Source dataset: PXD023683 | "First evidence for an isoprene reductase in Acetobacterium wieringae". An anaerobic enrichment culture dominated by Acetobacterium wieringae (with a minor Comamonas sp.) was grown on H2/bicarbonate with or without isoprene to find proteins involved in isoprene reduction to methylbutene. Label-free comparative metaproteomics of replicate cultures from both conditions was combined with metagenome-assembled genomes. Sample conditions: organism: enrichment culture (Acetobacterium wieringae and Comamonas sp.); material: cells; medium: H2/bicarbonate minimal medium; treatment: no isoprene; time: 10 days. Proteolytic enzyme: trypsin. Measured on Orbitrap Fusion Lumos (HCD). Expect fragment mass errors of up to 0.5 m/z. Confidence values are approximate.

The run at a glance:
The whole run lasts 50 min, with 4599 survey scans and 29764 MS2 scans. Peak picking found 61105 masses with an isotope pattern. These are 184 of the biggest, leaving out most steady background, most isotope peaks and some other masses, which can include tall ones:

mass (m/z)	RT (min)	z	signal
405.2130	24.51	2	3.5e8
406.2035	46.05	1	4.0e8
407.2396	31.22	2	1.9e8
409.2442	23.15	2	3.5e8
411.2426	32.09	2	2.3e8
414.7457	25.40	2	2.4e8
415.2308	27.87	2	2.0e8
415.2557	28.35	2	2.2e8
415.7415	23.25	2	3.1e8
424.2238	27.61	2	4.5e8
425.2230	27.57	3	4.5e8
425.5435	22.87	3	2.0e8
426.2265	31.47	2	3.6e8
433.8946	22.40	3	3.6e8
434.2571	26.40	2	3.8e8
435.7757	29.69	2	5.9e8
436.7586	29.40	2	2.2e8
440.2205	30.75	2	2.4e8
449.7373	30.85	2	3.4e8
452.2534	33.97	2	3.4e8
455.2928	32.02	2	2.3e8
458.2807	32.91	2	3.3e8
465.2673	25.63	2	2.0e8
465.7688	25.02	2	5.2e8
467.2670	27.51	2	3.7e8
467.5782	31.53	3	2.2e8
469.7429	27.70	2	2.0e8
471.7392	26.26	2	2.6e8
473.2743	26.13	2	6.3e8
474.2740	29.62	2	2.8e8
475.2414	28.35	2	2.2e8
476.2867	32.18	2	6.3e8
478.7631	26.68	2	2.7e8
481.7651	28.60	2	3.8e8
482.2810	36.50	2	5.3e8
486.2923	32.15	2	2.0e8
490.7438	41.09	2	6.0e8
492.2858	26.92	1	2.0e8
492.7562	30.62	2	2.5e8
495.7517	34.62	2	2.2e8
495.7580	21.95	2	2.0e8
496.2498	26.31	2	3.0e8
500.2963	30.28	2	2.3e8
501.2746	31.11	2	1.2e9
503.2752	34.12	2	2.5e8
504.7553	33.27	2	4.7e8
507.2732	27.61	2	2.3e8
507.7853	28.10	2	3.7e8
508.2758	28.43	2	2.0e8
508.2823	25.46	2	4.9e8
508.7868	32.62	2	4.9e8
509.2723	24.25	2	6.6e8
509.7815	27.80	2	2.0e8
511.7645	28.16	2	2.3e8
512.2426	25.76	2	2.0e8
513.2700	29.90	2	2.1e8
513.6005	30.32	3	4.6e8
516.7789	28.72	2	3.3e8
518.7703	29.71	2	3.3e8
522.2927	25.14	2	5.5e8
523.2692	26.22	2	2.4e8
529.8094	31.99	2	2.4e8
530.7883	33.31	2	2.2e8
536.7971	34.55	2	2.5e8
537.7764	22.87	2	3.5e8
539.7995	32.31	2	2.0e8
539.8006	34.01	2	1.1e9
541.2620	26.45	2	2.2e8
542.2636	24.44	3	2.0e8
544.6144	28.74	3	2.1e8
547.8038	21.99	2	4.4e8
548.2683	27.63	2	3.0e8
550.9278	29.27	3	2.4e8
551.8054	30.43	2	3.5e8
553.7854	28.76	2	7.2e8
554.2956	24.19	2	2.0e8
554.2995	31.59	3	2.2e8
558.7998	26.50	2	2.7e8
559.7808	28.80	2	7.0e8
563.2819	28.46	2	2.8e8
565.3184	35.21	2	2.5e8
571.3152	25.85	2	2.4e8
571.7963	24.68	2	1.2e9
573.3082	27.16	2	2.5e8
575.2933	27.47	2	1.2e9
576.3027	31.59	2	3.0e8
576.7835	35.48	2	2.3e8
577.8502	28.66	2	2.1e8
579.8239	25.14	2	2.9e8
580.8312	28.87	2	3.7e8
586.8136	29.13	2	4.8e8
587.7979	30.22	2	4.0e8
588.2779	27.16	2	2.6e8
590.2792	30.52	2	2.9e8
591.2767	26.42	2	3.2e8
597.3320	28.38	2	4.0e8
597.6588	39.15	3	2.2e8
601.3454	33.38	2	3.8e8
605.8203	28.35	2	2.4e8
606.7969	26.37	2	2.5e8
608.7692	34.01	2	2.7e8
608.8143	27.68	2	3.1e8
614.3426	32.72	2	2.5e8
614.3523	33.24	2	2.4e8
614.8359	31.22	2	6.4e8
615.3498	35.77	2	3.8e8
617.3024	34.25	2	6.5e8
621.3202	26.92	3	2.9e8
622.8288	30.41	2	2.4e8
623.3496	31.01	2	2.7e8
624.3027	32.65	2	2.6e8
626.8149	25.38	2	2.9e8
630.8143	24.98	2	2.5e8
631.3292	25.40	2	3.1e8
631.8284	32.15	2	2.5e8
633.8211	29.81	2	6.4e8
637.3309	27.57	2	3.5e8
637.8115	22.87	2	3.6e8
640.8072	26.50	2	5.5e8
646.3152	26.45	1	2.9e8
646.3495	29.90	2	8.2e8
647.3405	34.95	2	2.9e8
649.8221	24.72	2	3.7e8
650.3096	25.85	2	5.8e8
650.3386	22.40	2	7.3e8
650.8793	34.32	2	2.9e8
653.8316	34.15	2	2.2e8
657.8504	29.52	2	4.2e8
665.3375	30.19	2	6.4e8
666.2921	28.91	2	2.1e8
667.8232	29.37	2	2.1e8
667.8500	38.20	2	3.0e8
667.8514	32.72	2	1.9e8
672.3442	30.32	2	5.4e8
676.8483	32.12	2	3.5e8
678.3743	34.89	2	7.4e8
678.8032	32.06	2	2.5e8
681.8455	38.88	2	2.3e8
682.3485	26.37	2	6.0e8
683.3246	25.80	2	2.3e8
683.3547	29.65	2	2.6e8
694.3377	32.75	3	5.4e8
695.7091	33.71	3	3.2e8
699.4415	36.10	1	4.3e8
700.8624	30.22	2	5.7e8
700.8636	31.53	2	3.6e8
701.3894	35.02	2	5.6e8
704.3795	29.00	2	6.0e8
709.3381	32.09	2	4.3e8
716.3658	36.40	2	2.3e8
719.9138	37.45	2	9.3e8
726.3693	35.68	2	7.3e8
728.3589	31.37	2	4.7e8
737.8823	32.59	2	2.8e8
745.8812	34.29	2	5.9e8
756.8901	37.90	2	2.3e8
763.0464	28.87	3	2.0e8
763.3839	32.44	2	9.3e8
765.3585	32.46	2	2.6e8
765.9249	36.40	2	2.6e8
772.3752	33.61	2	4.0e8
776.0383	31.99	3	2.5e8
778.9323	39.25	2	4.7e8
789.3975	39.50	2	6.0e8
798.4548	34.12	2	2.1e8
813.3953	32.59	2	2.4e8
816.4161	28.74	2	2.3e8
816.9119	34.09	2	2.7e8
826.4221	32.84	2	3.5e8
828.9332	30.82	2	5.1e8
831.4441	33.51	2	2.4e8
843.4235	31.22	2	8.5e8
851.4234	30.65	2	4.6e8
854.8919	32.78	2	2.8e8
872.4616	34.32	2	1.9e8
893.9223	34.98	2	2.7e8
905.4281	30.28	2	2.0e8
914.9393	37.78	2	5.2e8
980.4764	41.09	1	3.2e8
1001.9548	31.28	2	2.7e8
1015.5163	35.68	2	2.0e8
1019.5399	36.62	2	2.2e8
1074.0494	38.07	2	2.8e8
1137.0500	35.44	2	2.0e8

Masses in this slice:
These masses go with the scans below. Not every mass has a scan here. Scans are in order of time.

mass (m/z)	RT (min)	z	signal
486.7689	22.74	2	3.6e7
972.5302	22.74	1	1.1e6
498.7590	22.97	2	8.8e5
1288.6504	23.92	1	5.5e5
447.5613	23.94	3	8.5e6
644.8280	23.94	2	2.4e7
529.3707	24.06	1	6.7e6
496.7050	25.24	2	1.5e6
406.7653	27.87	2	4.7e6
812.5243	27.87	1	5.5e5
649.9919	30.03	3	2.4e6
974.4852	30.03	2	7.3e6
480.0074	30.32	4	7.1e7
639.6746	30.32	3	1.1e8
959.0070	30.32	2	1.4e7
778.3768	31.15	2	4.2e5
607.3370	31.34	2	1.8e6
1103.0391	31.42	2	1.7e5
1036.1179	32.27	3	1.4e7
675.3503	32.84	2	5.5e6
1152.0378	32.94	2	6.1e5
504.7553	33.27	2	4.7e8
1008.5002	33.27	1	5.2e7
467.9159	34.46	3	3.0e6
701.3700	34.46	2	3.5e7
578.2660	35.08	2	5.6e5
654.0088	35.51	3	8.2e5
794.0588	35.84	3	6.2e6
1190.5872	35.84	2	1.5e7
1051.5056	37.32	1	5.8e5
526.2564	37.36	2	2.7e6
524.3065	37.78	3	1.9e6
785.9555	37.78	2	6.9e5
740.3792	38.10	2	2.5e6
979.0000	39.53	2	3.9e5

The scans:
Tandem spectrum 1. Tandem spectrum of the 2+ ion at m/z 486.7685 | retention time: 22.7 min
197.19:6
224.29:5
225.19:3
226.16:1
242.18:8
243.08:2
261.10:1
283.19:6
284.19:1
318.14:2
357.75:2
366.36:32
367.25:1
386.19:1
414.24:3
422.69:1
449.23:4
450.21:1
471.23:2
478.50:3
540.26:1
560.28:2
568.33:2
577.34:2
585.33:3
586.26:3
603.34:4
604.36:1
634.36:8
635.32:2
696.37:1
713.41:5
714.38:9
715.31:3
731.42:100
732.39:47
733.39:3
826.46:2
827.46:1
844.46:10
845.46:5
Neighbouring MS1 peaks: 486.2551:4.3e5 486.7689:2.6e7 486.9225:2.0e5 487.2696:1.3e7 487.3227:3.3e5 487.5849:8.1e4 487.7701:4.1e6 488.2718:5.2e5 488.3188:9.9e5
Assignments: 318.14 [y3], 449.23 [y4], 577.34 [y5], 634.36 [y6], 731.42 [y7], 366.36 [y7^2+], 844.46 [y8], 242.18 [b2], 713.41 [y7-H2O], 714.38 [y7-NH3], 224.29 [b2-H2O], 450.21 [y4 isotope], 635.32 [y6 isotope], 715.31 [y7-NH3 isotope], 732.39 [y7 isotope], 845.46 [y8 isotope]
Candidate: KLPGQMGNK
Estimated probability: 0.99

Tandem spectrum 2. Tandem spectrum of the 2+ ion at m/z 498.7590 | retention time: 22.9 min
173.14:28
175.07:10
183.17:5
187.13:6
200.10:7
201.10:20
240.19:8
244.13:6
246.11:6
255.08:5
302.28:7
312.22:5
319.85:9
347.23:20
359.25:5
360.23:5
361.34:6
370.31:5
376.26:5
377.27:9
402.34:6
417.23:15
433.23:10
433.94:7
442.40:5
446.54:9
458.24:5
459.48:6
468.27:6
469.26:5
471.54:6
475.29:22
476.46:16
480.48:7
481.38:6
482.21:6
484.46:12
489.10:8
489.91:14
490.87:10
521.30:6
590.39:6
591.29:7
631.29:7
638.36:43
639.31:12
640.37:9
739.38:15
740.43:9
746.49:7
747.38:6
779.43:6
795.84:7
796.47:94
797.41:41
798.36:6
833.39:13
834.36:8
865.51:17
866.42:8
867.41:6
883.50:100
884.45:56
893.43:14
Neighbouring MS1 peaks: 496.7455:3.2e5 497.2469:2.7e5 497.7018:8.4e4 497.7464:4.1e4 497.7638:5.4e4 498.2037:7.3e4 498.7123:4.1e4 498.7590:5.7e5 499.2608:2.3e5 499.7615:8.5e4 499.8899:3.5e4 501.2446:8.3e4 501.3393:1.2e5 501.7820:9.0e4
Assignments: 175.07 [y1], 246.11 [y2], 347.23 [y3], 475.29 [y4], 638.36 [y5], 319.85 [y5^2+], 739.38 [y6], 370.31 [y6^2+], 796.47 [y7], 883.50 [y8], 201.10 [b2], 359.25 [b4], 458.24 [y4-NH3], 779.43 [y7-NH3], 865.51 [y8-H2O], 433.23 [y8-H2O^2+], 183.17 [b2-H2O], 240.19 [b3-H2O], 173.14 [a2], 489.91 [precursor-H2O^2+], 639.31 [y5 isotope], 740.43 [y6 isotope], 797.41 [y7 isotope], 884.45 [y8 isotope]
Candidate: LSGTYQTAR
Estimated probability: 0.99

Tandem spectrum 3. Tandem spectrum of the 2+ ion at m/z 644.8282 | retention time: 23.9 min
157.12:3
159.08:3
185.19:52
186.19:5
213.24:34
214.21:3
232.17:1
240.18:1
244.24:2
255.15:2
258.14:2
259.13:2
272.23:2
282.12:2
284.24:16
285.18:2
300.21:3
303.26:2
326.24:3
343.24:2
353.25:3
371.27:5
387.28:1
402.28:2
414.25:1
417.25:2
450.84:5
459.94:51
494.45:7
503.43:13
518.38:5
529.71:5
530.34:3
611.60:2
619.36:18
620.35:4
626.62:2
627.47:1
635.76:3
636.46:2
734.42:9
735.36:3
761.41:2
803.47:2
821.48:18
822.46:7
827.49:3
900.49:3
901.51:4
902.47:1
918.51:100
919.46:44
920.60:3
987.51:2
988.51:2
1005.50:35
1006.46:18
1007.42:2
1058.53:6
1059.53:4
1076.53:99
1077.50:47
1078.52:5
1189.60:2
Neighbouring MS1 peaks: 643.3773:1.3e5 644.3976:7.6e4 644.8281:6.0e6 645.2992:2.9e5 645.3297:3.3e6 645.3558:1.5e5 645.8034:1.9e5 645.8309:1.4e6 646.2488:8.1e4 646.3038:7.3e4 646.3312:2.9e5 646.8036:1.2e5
Assignments: 232.17 [y2], 303.26 [y3], 417.25 [y4], 518.38 [y5], 619.36 [y6], 734.42 [y7], 821.48 [y8], 918.51 [y9], 459.94 [y9^2+], 1005.50 [y10], 503.43 [y10^2+], 1076.53 [y11], 1189.60 [y12], 213.24 [b2], 284.24 [b3], 371.27 [b4], 157.12 [y1-H2O], 803.47 [y8-H2O], 900.49 [y9-H2O], 901.51 [y9-NH3], 450.84 [y9-H2O^2+], 987.51 [y10-H2O], 1058.53 [y11-H2O], 353.25 [b4-H2O], 185.19 [a2], 343.24 [a4], 620.35 [y6 isotope], 735.36 [y7 isotope], 822.46 [y8 isotope], 902.47 [y9-NH3 isotope], 919.46 [y9 isotope], 1006.46 [y10 isotope], 1077.50 [y11 isotope]
Candidate: VIASPSDTTNAGR
Estimated probability: 0.99

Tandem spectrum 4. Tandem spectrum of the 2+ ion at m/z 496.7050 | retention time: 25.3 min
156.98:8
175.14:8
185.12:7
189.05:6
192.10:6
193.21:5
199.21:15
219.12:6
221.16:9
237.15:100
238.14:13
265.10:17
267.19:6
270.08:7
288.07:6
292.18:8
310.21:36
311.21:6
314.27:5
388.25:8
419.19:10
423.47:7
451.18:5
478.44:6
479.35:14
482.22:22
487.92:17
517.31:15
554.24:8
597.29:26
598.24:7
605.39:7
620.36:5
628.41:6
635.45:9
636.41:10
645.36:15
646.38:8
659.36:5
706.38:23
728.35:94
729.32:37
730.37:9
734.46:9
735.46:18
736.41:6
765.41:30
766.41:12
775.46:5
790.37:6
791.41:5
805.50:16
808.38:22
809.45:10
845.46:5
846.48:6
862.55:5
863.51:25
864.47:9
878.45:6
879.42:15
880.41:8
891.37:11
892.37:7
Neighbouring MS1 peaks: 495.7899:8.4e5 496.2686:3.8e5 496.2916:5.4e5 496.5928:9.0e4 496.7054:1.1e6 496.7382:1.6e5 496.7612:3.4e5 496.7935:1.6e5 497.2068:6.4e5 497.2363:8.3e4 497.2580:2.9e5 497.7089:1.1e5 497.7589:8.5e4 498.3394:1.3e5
Assignments: 310.21 [y2], 482.22 [y4], 597.29 [y5], 728.35 [y6], 891.37 [y7], 265.10 [b2], 292.18 [y2-H2O], 237.15 [a2], 487.92 [precursor-H2O^2+], 598.24 [y5 isotope], 729.32 [y6 isotope], 892.37 [y7 isotope]
Candidate: TYMDGDYK
Estimated probability: 0.99

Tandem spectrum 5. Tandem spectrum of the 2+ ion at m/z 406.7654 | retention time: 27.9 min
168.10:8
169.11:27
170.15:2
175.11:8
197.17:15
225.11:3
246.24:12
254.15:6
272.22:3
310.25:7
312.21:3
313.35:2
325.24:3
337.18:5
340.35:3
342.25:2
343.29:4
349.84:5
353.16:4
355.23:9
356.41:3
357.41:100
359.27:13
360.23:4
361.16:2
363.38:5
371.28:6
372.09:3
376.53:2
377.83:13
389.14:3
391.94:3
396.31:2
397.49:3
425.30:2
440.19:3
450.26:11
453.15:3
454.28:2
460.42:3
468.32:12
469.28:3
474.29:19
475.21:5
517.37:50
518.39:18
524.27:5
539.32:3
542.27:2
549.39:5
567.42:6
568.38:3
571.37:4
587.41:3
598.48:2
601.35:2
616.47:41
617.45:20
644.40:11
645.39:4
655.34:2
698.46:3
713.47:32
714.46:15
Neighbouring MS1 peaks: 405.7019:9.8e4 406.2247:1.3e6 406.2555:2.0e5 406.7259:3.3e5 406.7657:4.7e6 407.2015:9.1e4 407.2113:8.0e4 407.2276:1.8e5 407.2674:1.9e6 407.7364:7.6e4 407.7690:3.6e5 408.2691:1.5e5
Assignments: 246.24 [y2], 359.27 [y3], 460.42 [y4], 517.37 [y5], 616.47 [y6], 713.47 [y7], 357.41 [y7^2+], 197.17 [b2], 353.16 [b4], 567.42 [b6], 342.25 [y3-NH3], 598.48 [y6-H2O], 549.39 [b6-H2O], 169.11 [a2], 360.23 [y3 isotope], 518.39 [y5 isotope], 617.45 [y6 isotope], 714.46 [y7 isotope]
Candidate: VPVGTIVK
Estimated probability: 0.99

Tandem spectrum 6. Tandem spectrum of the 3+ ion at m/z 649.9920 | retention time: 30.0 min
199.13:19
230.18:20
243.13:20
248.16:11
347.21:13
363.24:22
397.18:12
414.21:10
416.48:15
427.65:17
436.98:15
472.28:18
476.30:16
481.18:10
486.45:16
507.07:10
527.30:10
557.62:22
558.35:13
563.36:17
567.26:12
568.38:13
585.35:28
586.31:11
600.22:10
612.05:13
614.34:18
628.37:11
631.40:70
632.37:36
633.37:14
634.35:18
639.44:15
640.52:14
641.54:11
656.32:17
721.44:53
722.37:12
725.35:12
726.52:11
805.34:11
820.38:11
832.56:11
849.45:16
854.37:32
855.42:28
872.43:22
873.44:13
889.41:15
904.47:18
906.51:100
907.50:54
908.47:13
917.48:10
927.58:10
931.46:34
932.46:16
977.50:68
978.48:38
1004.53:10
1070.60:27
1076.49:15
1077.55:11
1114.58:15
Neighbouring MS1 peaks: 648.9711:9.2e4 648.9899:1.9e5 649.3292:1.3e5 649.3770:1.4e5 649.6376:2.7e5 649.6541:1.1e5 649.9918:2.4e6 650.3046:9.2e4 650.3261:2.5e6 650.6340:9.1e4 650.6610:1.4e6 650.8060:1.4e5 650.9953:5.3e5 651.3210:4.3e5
Assignments: 347.21 [y3], 476.30 [y4], 563.36 [y5], 634.35 [y6], 721.44 [y7], 849.45 [y8], 906.51 [y9], 977.50 [y10], 1076.49 [y11], 917.48 [y19^2+], 243.13 [b2], 472.28 [b5], 585.35 [b6], 656.32 [b7], 872.43 [b9], 486.45 [b10^2+], 614.34 [b13^2+], 889.41 [y9-NH3], 397.18 [b4-H2O], 725.35 [b8-H2O], 854.37 [b9-H2O], 628.37 [a7], 586.31 [b6 isotope], 722.37 [y7 isotope], 873.44 [b9 isotope], 907.50 [y9 isotope], 978.48 [y10 isotope], 1077.55 [y11 isotope]
Candidate: NQTAGIASEVAGQSASESIK
Estimated probability: 0.99

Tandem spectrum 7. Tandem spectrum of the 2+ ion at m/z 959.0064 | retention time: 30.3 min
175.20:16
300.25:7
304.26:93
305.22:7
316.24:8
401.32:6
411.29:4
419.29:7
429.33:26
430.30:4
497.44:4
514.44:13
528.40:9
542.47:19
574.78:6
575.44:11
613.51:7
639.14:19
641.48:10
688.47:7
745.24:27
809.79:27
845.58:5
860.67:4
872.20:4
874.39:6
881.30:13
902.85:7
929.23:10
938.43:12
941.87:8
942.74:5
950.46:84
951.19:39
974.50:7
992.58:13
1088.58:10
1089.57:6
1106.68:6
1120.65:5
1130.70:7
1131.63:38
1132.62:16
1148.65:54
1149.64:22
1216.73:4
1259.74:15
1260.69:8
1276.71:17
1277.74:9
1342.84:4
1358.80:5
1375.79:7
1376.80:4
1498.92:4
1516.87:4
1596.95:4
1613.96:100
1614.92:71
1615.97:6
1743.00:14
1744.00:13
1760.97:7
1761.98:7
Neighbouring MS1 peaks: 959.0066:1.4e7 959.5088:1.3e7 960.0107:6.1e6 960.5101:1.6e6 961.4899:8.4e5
Assignments: 175.20 [y1], 304.26 [y2], 419.29 [y3], 575.44 [y4], 938.43 [y7], 1148.65 [y9], 574.78 [y9^2+], 1276.71 [y10], 639.14 [y10^2+], 1375.79 [y11], 688.47 [y11^2+], 745.24 [y12^2+], 809.79 [y13^2+], 902.85 [y15^2+], 300.25 [b3], 429.33 [b4], 542.47 [b5], 641.48 [b6], 1342.84 [b12], 1498.92 [b13], 1613.96 [b14], 1743.00 [b15], 872.20 [b15^2+], 1130.70 [y9-H2O], 1131.63 [y9-NH3], 1259.74 [y10-NH3], 1358.80 [y11-NH3], 411.29 [b4-H2O], 1596.95 [b14-NH3], 514.44 [a5], 613.51 [a6], 950.46 [precursor-H2O^2+], 430.30 [b4 isotope], 1132.62 [y9-NH3 isotope], 1149.64 [y9 isotope], 1260.69 [y10-NH3 isotope], 1277.74 [y10 isotope], 1376.80 [y11 isotope], 1614.92 [b14 isotope], 1744.00 [b15 isotope]
Candidate: LGEELVKPIYAERDER
Estimated probability: 0.99

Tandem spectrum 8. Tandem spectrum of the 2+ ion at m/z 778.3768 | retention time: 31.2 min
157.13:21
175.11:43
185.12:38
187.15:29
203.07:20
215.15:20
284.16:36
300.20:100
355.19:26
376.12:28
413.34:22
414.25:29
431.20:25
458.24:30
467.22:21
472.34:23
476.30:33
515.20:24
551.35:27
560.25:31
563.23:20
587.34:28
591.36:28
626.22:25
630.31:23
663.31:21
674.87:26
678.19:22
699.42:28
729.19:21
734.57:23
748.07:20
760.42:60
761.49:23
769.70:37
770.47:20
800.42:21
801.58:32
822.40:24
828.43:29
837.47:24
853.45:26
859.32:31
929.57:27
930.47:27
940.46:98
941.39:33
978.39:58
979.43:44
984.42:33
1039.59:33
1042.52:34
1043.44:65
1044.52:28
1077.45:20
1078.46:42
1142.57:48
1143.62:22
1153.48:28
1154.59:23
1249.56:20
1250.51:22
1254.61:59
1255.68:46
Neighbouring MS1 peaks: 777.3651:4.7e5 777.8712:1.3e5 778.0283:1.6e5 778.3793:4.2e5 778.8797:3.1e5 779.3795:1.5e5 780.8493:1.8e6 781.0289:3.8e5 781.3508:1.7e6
Assignments: 476.30 [y4], 591.36 [y5], 853.45 [y7], 940.46 [y8], 1039.59 [y9], 1153.48 [y10], 1254.61 [y11], 203.07 [b2], 185.12 [b2-H2O], 284.16 [b3-H2O], 175.11 [a2], 769.70 [precursor-H2O^2+], 941.39 [y8 isotope], 1154.59 [y10 isotope], 1255.68 [y11 isotope]
Candidate: TTVTNVSFDDESIK
Estimated probability: 0.99

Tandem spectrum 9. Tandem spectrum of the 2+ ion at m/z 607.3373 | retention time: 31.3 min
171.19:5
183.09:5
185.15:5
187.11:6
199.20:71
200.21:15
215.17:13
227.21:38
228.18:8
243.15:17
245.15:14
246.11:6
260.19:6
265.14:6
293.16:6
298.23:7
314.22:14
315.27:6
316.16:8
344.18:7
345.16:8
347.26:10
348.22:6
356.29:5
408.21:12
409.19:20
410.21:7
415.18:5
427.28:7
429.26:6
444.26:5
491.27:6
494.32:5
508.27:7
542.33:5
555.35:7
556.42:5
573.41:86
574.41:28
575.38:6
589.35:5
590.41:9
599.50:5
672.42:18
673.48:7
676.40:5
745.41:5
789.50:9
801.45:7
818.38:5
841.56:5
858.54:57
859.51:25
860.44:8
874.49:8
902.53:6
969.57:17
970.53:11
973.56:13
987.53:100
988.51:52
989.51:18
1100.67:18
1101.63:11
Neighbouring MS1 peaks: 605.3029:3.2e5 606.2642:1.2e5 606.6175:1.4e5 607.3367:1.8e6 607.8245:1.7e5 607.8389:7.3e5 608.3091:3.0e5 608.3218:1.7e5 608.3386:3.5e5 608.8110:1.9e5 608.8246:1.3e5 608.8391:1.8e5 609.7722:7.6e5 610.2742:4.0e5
Assignments: 260.19 [y2], 347.26 [y3], 573.41 [y5], 672.42 [y6], 801.45 [y7], 858.54 [y8], 987.53 [y9], 494.32 [y9^2+], 1100.67 [y10], 227.21 [b2], 356.29 [b3], 542.33 [b5], 243.15 [y2-NH3], 555.35 [y5-H2O], 841.56 [y8-NH3], 969.57 [y9-H2O], 199.20 [a2], 574.41 [y5 isotope], 673.48 [y6 isotope], 859.51 [y8 isotope], 988.51 [y9 isotope], 1101.63 [y10 isotope]
Candidate: ILEGEVPESLK
Estimated probability: 0.98

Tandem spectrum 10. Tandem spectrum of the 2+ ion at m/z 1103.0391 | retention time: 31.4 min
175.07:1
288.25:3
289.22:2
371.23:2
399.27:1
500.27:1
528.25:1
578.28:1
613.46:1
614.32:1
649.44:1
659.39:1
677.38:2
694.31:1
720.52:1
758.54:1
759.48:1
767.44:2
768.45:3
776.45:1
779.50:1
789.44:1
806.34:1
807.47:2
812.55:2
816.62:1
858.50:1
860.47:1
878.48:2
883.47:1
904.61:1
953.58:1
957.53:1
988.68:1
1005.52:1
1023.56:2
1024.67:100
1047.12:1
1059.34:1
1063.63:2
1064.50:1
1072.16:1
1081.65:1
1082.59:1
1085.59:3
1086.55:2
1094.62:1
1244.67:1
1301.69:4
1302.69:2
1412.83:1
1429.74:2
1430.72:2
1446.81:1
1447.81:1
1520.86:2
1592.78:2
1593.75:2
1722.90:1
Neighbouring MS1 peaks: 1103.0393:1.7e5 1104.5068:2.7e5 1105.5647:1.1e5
Assignments: 1301.69 [y12], 1063.63 [y10-H2O], 1302.69 [y12 isotope]
Candidate: IKELEYQGYQFEGAESSVK
Estimated probability: 0.90

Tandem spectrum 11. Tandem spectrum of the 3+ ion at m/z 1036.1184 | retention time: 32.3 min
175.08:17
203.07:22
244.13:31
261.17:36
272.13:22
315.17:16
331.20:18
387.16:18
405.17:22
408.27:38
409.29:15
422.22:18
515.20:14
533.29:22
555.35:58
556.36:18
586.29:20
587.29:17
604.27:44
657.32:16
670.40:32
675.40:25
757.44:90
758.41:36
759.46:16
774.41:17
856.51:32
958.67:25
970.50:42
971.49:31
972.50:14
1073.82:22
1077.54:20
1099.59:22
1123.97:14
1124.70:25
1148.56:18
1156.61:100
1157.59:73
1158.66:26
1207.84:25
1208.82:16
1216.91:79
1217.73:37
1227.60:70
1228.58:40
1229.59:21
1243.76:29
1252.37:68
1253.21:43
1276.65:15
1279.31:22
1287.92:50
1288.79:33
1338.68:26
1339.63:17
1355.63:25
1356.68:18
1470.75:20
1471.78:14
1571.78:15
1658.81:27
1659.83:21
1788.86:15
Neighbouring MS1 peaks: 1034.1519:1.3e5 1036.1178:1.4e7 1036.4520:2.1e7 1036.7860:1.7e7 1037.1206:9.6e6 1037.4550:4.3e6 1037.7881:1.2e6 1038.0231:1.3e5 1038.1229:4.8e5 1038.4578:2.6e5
Assignments: 261.17 [y2], 408.27 [y3], 555.35 [y4], 670.40 [y5], 757.44 [y6], 856.51 [y7], 970.50 [y8], 1099.59 [y9], 1156.61 [y10], 1227.60 [y11], 1355.63 [y12], 1470.75 [y13], 1571.78 [y14], 1658.81 [y15], 958.67 [y17^2+], 1073.82 [y19^2+], 1123.97 [y20^2+], 1216.91 [y22^2+], 1252.37 [y23^2+], 1287.92 [y24^2+], 203.07 [b2], 405.17 [b4], 533.29 [b5], 604.27 [b6], 675.40 [b7], 1276.65 [b25^2+], 1338.68 [y12-NH3], 1207.84 [y22-H2O^2+], 272.13 [b3-H2O], 387.16 [b4-H2O], 515.20 [b5-H2O], 586.29 [b6-H2O], 657.32 [b7-H2O], 175.08 [a2], 556.36 [y4 isotope], 758.41 [y6 isotope], 971.49 [y8 isotope], 1157.59 [y10 isotope], 1228.58 [y11 isotope], 1339.63 [y12-NH3 isotope], 1356.68 [y12 isotope], 1471.78 [y13 isotope], 1659.83 [y15 isotope]
Candidate: DSSDQAAGQTTEKESTDQAGENVSDFFNK
Estimated probability: 0.99

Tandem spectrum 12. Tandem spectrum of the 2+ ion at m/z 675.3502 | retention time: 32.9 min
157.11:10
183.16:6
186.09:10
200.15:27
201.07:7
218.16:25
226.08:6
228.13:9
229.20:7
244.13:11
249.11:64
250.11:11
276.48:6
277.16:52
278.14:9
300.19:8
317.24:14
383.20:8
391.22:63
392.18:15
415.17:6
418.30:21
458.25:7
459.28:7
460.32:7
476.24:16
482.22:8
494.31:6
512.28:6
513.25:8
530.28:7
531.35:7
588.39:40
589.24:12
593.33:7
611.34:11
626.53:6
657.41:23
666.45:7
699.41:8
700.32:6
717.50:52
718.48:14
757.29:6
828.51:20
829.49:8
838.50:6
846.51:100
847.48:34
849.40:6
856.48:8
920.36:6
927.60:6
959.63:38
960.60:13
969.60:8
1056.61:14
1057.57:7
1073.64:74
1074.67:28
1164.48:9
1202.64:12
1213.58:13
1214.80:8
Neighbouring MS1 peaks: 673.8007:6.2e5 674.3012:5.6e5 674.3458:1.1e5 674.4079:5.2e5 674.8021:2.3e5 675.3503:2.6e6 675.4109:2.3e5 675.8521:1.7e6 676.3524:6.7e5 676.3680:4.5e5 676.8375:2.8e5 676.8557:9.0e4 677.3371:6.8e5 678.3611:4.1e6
Assignments: 218.16 [y2], 317.24 [y3], 418.30 [y4], 531.35 [y5], 588.39 [y6], 717.50 [y7], 846.51 [y8], 959.63 [y9], 1073.64 [y10], 1202.64 [y11], 277.16 [b2], 391.22 [b3], 200.15 [y2-H2O], 300.19 [y3-NH3], 699.41 [y7-H2O], 828.51 [y8-H2O], 1056.61 [y10-NH3], 249.11 [a2], 476.24 [a4], 666.45 [precursor-H2O^2+], 392.18 [b3 isotope], 589.24 [y6 isotope], 718.48 [y7 isotope], 847.48 [y8 isotope], 960.60 [y9 isotope], 1057.57 [y10-NH3 isotope], 1074.67 [y10 isotope]
Candidate: FENIEEGLTVAK
Estimated probability: 0.99

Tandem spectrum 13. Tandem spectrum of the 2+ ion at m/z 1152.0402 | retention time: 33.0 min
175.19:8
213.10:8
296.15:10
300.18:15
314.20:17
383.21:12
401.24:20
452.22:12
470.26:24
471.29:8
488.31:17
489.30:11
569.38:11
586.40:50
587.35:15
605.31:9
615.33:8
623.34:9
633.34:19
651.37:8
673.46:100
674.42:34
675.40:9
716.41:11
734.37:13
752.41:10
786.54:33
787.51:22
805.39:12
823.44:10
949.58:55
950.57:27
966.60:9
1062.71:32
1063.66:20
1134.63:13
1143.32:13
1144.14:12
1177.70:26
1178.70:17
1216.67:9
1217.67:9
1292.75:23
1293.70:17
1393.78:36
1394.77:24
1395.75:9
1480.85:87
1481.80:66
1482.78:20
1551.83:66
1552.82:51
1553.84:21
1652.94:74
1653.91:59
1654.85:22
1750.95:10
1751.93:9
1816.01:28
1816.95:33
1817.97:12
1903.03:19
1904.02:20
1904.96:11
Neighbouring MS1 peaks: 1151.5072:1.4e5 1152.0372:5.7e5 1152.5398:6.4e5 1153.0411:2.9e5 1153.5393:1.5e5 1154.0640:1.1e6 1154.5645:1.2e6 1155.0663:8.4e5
Assignments: 175.19 [y1], 586.40 [y5], 673.46 [y6], 786.54 [y7], 949.58 [y8], 1062.71 [y9], 1177.70 [y10], 1292.75 [y11], 1393.78 [y12], 1480.85 [y13], 1551.83 [y14], 1652.94 [y15], 1816.01 [y16], 1903.03 [y17], 300.18 [b3], 401.24 [b4], 488.31 [b5], 651.37 [b6], 752.41 [b7], 823.44 [b8], 569.38 [y5-NH3], 383.21 [b4-H2O], 470.26 [b5-H2O], 633.34 [b6-H2O], 734.37 [b7-H2O], 805.39 [b8-H2O], 623.34 [a6], 1143.32 [precursor-H2O^2+], 471.29 [b5-H2O isotope], 587.35 [y5 isotope], 674.42 [y6 isotope], 950.57 [y8 isotope], 1063.66 [y9 isotope], 1178.70 [y10 isotope], 1293.70 [y11 isotope], 1394.77 [y12 isotope], 1481.80 [y13 isotope], 1552.82 [y14 isotope], 1653.91 [y15 isotope], 1816.95 [y16 isotope], 1904.02 [y17 isotope]
Candidate: SPDTSYTASTDDIYISPSQVR
Estimated probability: 0.99

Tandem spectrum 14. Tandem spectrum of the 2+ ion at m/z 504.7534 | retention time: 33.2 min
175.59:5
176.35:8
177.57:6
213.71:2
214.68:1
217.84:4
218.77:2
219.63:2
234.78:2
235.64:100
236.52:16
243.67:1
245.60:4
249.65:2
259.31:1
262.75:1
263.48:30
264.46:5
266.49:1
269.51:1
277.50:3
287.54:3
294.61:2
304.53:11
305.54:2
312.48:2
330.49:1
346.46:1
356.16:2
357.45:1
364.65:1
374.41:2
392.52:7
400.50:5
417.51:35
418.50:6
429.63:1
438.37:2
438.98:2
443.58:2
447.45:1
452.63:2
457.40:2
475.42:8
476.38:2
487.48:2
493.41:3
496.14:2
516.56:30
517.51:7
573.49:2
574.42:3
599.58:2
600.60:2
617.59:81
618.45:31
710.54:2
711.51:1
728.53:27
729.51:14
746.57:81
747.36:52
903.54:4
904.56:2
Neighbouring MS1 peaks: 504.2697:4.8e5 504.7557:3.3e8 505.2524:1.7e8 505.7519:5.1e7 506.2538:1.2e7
Assignments: 304.53 [y2], 417.51 [y3], 516.56 [y4], 617.59 [y5], 746.57 [y6], 263.48 [b2], 392.52 [b3], 493.41 [b4], 400.50 [y3-NH3], 599.58 [y5-H2O], 728.53 [y6-H2O], 475.42 [b4-H2O], 574.42 [b5-H2O], 496.14 [precursor-H2O^2+], 418.50 [y3 isotope], 476.38 [b4-H2O isotope], 517.51 [y4 isotope], 618.45 [y5 isotope], 729.51 [y6-H2O isotope]
Candidate: DFETVLER
Estimated probability: 0.99

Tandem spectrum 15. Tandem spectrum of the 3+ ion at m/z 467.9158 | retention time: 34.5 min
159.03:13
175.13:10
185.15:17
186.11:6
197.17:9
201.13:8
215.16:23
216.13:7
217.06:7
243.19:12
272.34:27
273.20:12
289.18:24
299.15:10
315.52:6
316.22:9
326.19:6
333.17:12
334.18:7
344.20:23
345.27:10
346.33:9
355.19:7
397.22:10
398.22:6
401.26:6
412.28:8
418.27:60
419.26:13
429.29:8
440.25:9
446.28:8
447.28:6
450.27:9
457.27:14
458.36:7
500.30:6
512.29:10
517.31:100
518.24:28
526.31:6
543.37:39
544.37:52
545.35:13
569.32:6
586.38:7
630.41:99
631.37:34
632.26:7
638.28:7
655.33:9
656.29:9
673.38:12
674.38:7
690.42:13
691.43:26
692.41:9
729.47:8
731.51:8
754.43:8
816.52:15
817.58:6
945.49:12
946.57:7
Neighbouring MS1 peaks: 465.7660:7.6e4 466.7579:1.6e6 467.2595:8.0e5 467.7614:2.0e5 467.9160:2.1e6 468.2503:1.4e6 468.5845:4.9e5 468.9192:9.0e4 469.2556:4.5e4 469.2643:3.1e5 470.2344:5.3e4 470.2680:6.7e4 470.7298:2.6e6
Assignments: 175.13 [y1], 289.18 [y2], 418.27 [y3], 517.31 [y4], 630.41 [y5], 729.47 [y6], 816.52 [y7], 945.49 [y8], 159.03 [b2], 344.20 [b4], 457.27 [b5], 586.38 [b6], 673.38 [b7], 401.26 [y3-NH3], 500.30 [y4-NH3], 326.19 [b4-H2O], 440.25 [b5-NH3], 569.32 [b6-NH3], 655.33 [b7-H2O], 754.43 [b8-H2O], 429.29 [a5], 419.26 [y3 isotope], 518.24 [y4 isotope], 631.37 [y5 isotope], 817.58 [y7 isotope], 946.57 [y8 isotope]
Candidate: SANAIESVLVENR
Estimated probability: 0.99

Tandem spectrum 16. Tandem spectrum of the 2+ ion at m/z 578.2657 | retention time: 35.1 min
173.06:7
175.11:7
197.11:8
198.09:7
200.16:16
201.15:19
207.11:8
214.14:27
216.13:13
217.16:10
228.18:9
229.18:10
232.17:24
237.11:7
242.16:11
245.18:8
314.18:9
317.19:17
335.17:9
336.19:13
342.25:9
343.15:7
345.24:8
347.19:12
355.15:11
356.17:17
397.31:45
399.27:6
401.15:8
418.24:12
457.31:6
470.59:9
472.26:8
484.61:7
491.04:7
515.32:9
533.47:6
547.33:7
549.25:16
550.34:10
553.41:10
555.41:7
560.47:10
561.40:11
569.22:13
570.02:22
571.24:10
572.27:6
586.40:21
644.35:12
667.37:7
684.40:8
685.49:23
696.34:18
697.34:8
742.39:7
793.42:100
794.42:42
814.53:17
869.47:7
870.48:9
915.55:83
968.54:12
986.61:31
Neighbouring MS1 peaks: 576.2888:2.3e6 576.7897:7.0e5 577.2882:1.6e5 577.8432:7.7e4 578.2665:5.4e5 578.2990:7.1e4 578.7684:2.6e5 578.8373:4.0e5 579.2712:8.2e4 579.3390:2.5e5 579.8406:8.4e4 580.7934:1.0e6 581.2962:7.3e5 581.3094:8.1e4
Assignments: 175.11 [y1], 232.17 [y2], 347.19 [y3], 418.24 [y4], 549.25 [y5], 696.34 [y6], 793.42 [y7], 397.31 [y7^2+], 216.13 [b3], 214.14 [y2-H2O], 345.24 [b4-H2O], 335.17 [a4], 569.22 [precursor-H2O^2+], 697.34 [y6 isotope], 794.42 [y7 isotope]
Candidate: AGSFPFMAN[Deamidated]GR
Estimated probability: 0.98

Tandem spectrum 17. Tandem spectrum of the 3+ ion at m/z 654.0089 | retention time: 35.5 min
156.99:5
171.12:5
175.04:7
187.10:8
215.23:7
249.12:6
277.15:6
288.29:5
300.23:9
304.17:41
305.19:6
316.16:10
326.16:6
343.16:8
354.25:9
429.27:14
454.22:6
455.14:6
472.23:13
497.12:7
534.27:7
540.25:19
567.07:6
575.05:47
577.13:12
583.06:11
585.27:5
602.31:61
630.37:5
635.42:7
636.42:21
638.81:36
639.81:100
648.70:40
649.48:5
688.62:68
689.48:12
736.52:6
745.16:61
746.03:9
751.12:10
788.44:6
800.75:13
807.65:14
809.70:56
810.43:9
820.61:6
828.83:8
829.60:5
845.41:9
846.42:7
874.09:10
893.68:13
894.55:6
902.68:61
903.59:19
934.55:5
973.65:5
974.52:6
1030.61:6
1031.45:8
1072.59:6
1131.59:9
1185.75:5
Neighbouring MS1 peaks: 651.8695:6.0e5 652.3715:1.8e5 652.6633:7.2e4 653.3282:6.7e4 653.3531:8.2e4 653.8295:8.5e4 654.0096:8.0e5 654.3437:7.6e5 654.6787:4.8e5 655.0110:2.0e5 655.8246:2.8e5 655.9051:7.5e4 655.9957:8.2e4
Relative to scan 7, this peptide measures about 43.01 Da heavier. The peaks in common include scan 7's y1, y2, y10^2+, y11^2+, y12^2+, y13^2+ and y15^2+. Moved by the same mass: scan 7's b3 to 343.16, b4 to 472.23, b5 to 585.27.
Assignments: 175.04 [y1], 304.17 [y2], 288.29 [y4^2+], 638.81 [y10^2+], 688.62 [y11^2+], 745.16 [y12^2+], 497.12 [y12^3+], 809.70 [y13^2+], 540.25 [y13^3+], 874.09 [y14^2+], 583.06 [y14^3+], 902.68 [y15^2+], 602.31 [y15^3+], 343.16 [b3], 472.23 [b4], 585.27 [b5], 1185.75 [b10], 1131.59 [y9-NH3], 454.22 [b4-H2O], 575.05 [y9^2+ or y4], 893.68 [b15^2+ or y15-H2O^2+]
Candidate: [Carbamyl]-LGEELVKPIYAERDER
Estimated probability: 0.80

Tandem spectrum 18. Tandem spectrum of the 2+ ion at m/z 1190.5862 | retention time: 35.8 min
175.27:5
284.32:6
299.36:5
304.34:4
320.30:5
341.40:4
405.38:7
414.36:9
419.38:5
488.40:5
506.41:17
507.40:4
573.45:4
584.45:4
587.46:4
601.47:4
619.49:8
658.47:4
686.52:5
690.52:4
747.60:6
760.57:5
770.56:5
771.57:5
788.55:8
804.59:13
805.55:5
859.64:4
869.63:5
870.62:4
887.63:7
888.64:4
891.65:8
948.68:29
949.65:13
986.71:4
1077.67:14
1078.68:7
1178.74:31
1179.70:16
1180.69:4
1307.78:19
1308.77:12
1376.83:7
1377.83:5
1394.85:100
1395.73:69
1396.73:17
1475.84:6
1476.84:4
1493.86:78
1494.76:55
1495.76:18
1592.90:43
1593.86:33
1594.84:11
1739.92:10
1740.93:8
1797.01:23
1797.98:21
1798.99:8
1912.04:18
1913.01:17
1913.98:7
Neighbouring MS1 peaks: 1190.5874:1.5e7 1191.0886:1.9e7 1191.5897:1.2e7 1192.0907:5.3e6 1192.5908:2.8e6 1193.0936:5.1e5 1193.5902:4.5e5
Assignments: 175.27 [y1], 304.34 [y2], 405.38 [y3], 506.41 [y4], 619.49 [y5], 690.52 [y6], 804.59 [y8], 891.65 [y9], 948.68 [y10], 1077.67 [y11], 1178.74 [y12], 1307.78 [y13], 1394.85 [y14], 1493.86 [y15], 1592.90 [y16], 1739.92 [y17], 1797.01 [y18], 1912.04 [y19], 284.32 [b3], 341.40 [b4], 584.45 [b6], 788.55 [b8], 887.63 [b9], 986.71 [b10], 488.40 [y4-H2O], 601.47 [y5-H2O], 1376.83 [y14-H2O], 1475.84 [y15-H2O], 770.56 [b8-H2O], 869.63 [b9-H2O], 760.57 [a8], 859.64 [a9], 507.40 [y4 isotope], 805.55 [y8 isotope], 888.64 [b9 isotope], 949.65 [y10 isotope], 1078.68 [y11 isotope], 1179.70 [y12 isotope], 1308.77 [y13 isotope], 1395.73 [y14 isotope], 1494.76 [y15 isotope], 1593.86 [y16 isotope], 1740.93 [y17 isotope], 1797.98 [y18 isotope], 1913.01 [y19 isotope]
Candidate: GILGQDGFVVSETEGSGGAITTER
Estimated probability: 0.99

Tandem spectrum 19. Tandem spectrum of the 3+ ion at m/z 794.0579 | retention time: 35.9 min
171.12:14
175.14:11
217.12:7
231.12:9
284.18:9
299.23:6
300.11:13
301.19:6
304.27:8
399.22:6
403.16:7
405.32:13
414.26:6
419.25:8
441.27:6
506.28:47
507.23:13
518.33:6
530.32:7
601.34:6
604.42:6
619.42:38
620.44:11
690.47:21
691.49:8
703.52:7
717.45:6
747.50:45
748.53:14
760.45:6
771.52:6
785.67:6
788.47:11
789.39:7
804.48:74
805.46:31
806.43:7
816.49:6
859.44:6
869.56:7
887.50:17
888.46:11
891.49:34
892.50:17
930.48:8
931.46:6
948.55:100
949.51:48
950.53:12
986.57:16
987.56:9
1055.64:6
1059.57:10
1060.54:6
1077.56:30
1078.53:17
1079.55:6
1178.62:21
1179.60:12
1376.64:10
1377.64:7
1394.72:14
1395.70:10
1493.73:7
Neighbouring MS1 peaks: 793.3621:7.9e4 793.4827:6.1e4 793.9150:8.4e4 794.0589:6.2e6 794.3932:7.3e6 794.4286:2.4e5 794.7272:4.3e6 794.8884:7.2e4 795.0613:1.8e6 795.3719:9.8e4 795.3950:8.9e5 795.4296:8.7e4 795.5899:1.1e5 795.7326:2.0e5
The same neutral mass as scan 18, in a different charge state and at about the same time. Shared peaks include that scan's y6, y8, y9, y10, y11, y12, y14 and y15.
Assignments: 175.14 [y1], 304.27 [y2], 405.32 [y3], 506.28 [y4], 619.42 [y5], 690.47 [y6], 747.50 [y7], 804.48 [y8], 891.49 [y9], 948.55 [y10], 1077.56 [y11], 1178.62 [y12], 1394.72 [y14], 1493.73 [y15], 171.12 [b2], 284.18 [b3], 788.47 [b8], 887.50 [b9], 986.57 [b10], 601.34 [y5-H2O], 930.48 [y10-H2O], 1059.57 [y11-H2O], 1376.64 [y14-H2O], 771.52 [b8-NH3], 869.56 [b9-H2O], 1055.64 [b11-H2O], 760.45 [a8], 507.23 [y4 isotope], 620.44 [y5 isotope], 691.49 [y6 isotope], 748.53 [y7 isotope], 789.39 [b8 isotope], 805.46 [y8 isotope], 888.46 [b9 isotope], 892.50 [y9 isotope], 949.51 [y10 isotope], 987.56 [b10 isotope], 1078.53 [y11 isotope], 1179.60 [y12 isotope], 1395.70 [y14 isotope]
Candidate: GILGQDGFVVSETEGSGGAITTER
Estimated probability: 0.99

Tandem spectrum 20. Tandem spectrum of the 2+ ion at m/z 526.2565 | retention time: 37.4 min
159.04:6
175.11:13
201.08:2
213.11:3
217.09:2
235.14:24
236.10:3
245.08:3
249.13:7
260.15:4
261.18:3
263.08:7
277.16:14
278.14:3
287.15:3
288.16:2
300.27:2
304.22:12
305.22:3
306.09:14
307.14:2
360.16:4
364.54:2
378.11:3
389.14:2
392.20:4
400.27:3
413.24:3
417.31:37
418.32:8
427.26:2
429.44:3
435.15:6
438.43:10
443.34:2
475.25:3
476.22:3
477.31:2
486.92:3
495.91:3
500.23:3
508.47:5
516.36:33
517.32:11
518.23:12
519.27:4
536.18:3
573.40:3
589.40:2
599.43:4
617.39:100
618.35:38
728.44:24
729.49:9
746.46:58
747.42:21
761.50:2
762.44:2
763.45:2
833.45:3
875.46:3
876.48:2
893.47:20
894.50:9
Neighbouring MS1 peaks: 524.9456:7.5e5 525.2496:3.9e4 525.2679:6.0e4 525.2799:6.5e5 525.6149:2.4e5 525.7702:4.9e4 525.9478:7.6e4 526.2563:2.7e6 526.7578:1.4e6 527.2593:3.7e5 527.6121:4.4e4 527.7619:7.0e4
Relative to scan 14, the neutral mass is about 43.01 Da heavier. Recurring here: scan 14's y2, y3, y4, y5 and y6. Shifted by that mass: scan 14's b2 to 306.09, b3 to 435.15, b4 to 536.18.
Assignments: 175.11 [y1], 304.22 [y2], 417.31 [y3], 516.36 [y4], 617.39 [y5], 746.46 [y6], 893.47 [y7], 159.04 [b1], 306.09 [b2], 435.15 [b3], 536.18 [b4], 287.15 [y2-NH3], 400.27 [y3-NH3], 599.43 [y5-H2O], 728.44 [y6-H2O], 875.46 [y7-H2O], 438.43 [y7-H2O^2+], 518.23 [b4-H2O], 418.32 [y3 isotope], 519.27 [b4-H2O isotope], 618.35 [y5 isotope], 729.49 [y6-H2O isotope], 747.42 [y6 isotope], 894.50 [y7 isotope]
Candidate: [Carbamyl]-DFETVLER
Estimated probability: 0.85

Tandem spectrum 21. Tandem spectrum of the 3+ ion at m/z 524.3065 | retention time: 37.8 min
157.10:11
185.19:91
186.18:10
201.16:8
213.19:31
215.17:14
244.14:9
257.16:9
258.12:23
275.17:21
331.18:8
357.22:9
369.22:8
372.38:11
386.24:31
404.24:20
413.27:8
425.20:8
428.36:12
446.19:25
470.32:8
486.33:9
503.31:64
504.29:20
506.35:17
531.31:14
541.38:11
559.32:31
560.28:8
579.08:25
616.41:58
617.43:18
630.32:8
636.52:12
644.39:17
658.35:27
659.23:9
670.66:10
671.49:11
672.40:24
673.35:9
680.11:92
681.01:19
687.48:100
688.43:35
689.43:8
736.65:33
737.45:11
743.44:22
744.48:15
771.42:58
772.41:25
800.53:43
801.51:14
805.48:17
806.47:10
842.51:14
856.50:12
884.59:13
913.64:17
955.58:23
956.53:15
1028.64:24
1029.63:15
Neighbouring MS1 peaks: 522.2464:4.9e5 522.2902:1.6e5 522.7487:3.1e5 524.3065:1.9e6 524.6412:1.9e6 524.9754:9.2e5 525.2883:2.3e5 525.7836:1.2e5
Assignments: 275.17 [y2], 404.24 [y3], 503.31 [y4], 616.41 [y5], 687.48 [y6], 800.53 [y7], 913.64 [y8], 1028.64 [y9], 579.08 [y10^2+], 636.52 [y11^2+], 680.11 [y12^2+], 736.65 [y13^2+], 213.19 [b2], 658.35 [b6], 771.42 [b7], 884.59 [b8], 955.58 [b9], 257.16 [y2-H2O], 486.33 [y4-NH3], 185.19 [a2], 630.32 [a6], 504.29 [y4 isotope], 617.43 [y5 isotope], 659.23 [b6 isotope], 688.43 [y6 isotope], 772.41 [b7 isotope], 801.51 [y7 isotope], 956.53 [b9 isotope], 1029.63 [y9 isotope]
Candidate: VISDKDILALVEQK
Estimated probability: 0.99

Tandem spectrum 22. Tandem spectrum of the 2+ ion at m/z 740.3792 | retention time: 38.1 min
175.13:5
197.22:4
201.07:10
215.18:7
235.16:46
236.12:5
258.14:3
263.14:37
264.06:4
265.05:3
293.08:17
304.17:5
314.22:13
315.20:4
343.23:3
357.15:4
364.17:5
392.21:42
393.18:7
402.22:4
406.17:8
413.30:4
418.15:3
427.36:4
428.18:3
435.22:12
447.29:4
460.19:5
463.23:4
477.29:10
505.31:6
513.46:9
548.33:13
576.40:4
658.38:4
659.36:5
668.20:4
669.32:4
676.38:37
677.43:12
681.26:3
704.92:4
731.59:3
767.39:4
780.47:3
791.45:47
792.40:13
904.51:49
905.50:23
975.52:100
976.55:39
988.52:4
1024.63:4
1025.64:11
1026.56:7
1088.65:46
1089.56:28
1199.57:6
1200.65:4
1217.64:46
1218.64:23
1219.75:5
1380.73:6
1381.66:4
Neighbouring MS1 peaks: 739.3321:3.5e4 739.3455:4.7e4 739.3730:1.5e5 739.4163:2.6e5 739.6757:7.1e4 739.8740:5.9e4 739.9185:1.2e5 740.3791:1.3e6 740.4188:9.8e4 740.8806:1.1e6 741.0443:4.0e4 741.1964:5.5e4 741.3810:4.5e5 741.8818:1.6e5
Assignments: 175.13 [y1], 304.17 [y2], 435.22 [y3], 548.33 [y4], 676.38 [y5], 791.45 [y6], 904.51 [y7], 975.52 [y8], 1088.65 [y9], 1217.64 [y10], 1380.73 [y11], 263.14 [b2], 392.21 [b3], 505.31 [b4], 576.40 [b5], 418.15 [y3-NH3], 658.38 [y5-H2O], 659.36 [y5-NH3], 1199.57 [y10-H2O], 235.16 [a2], 364.17 [a3], 477.29 [a4], 731.59 [precursor-H2O^2+], 393.18 [b3 isotope], 677.43 [y5 isotope], 792.40 [y6 isotope], 905.50 [y7 isotope], 976.55 [y8 isotope], 1089.56 [y9 isotope], 1218.64 [y10 isotope], 1381.66 [y11 isotope]
Candidate: VYEIALDQIMER
Estimated probability: 0.99

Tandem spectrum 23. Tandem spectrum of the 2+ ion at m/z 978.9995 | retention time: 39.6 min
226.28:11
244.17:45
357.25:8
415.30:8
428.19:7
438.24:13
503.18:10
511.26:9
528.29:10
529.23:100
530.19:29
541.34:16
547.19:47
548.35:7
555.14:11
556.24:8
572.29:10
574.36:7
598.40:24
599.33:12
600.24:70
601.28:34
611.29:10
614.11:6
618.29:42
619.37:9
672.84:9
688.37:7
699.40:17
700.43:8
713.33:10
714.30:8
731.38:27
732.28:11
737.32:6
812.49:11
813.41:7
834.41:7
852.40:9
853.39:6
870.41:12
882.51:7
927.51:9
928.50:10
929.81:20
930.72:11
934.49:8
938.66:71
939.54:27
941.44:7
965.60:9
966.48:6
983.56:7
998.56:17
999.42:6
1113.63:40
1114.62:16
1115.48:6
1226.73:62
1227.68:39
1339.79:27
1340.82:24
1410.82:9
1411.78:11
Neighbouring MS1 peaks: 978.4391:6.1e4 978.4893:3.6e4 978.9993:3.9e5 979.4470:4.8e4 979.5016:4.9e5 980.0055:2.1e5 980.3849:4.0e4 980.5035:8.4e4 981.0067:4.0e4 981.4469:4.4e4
Assignments: 244.17 [y2], 357.25 [y3], 541.34 [y5], 598.40 [y6], 699.40 [y7], 812.49 [y8], 927.51 [y9], 998.56 [y10], 1113.63 [y11], 1226.73 [y12], 614.11 [y12^2+], 1339.79 [y13], 1410.82 [y14], 547.19 [b5], 618.29 [b6], 731.38 [b7], 226.28 [y2-H2O], 428.19 [b4-H2O], 529.23 [b5-H2O], 600.24 [b6-H2O], 713.33 [b7-H2O], 941.44 [b9-H2O], 599.33 [y6 isotope], 601.28 [b6-H2O isotope], 619.37 [b6 isotope], 700.43 [y7 isotope], 732.28 [b7 isotope], 999.42 [y10 isotope], 1114.62 [y11 isotope], 1227.68 [y12 isotope], 1340.82 [y13 isotope]
Candidate: [Gln->pyro-Glu]-QGYNTAILDADITGPSIPK
Estimated probability: 0.99

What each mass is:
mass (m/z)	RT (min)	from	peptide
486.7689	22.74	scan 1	KLPGQMGNK
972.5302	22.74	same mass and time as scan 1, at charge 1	KLPGQMGNK
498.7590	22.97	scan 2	LSGTYQTAR
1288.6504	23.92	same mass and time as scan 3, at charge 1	VIASPSDTTNAGR
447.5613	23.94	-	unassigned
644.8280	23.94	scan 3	VIASPSDTTNAGR
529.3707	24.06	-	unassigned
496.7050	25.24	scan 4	TYMDGDYK
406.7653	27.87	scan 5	VPVGTIVK
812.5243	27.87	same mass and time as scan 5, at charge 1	VPVGTIVK
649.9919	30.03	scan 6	NQTAGIASEVAGQSASESIK
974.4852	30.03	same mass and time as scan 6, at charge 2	NQTAGIASEVAGQSASESIK
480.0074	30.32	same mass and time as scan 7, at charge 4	LGEELVKPIYAERDER
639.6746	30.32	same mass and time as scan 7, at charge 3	LGEELVKPIYAERDER
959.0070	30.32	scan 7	LGEELVKPIYAERDER
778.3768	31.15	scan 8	TTVTNVSFDDESIK
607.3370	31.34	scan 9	ILEGEVPESLK
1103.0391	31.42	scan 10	IKELEYQGYQFEGAESSVK
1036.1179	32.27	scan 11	DSSDQAAGQTTEKESTDQAGENVSDFFNK
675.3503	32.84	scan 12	FENIEEGLTVAK
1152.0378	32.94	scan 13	SPDTSYTASTDDIYISPSQVR
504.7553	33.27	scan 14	DFETVLER
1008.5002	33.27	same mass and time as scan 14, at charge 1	DFETVLER
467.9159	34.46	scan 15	SANAIESVLVENR
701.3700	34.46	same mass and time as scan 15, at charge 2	SANAIESVLVENR
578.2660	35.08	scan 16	AGSFPFMAN[Deamidated]GR
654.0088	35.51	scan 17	[Carbamyl]-LGEELVKPIYAERDER (uncertain)
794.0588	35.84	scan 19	GILGQDGFVVSETEGSGGAITTER
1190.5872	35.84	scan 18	GILGQDGFVVSETEGSGGAITTER
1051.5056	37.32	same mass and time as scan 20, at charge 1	[Carbamyl]-DFETVLER
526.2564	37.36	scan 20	[Carbamyl]-DFETVLER
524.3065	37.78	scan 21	VISDKDILALVEQK
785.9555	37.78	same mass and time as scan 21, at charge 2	VISDKDILALVEQK
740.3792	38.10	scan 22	VYEIALDQIMER
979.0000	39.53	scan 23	[Gln->pyro-Glu]-QGYNTAILDADITGPSIPK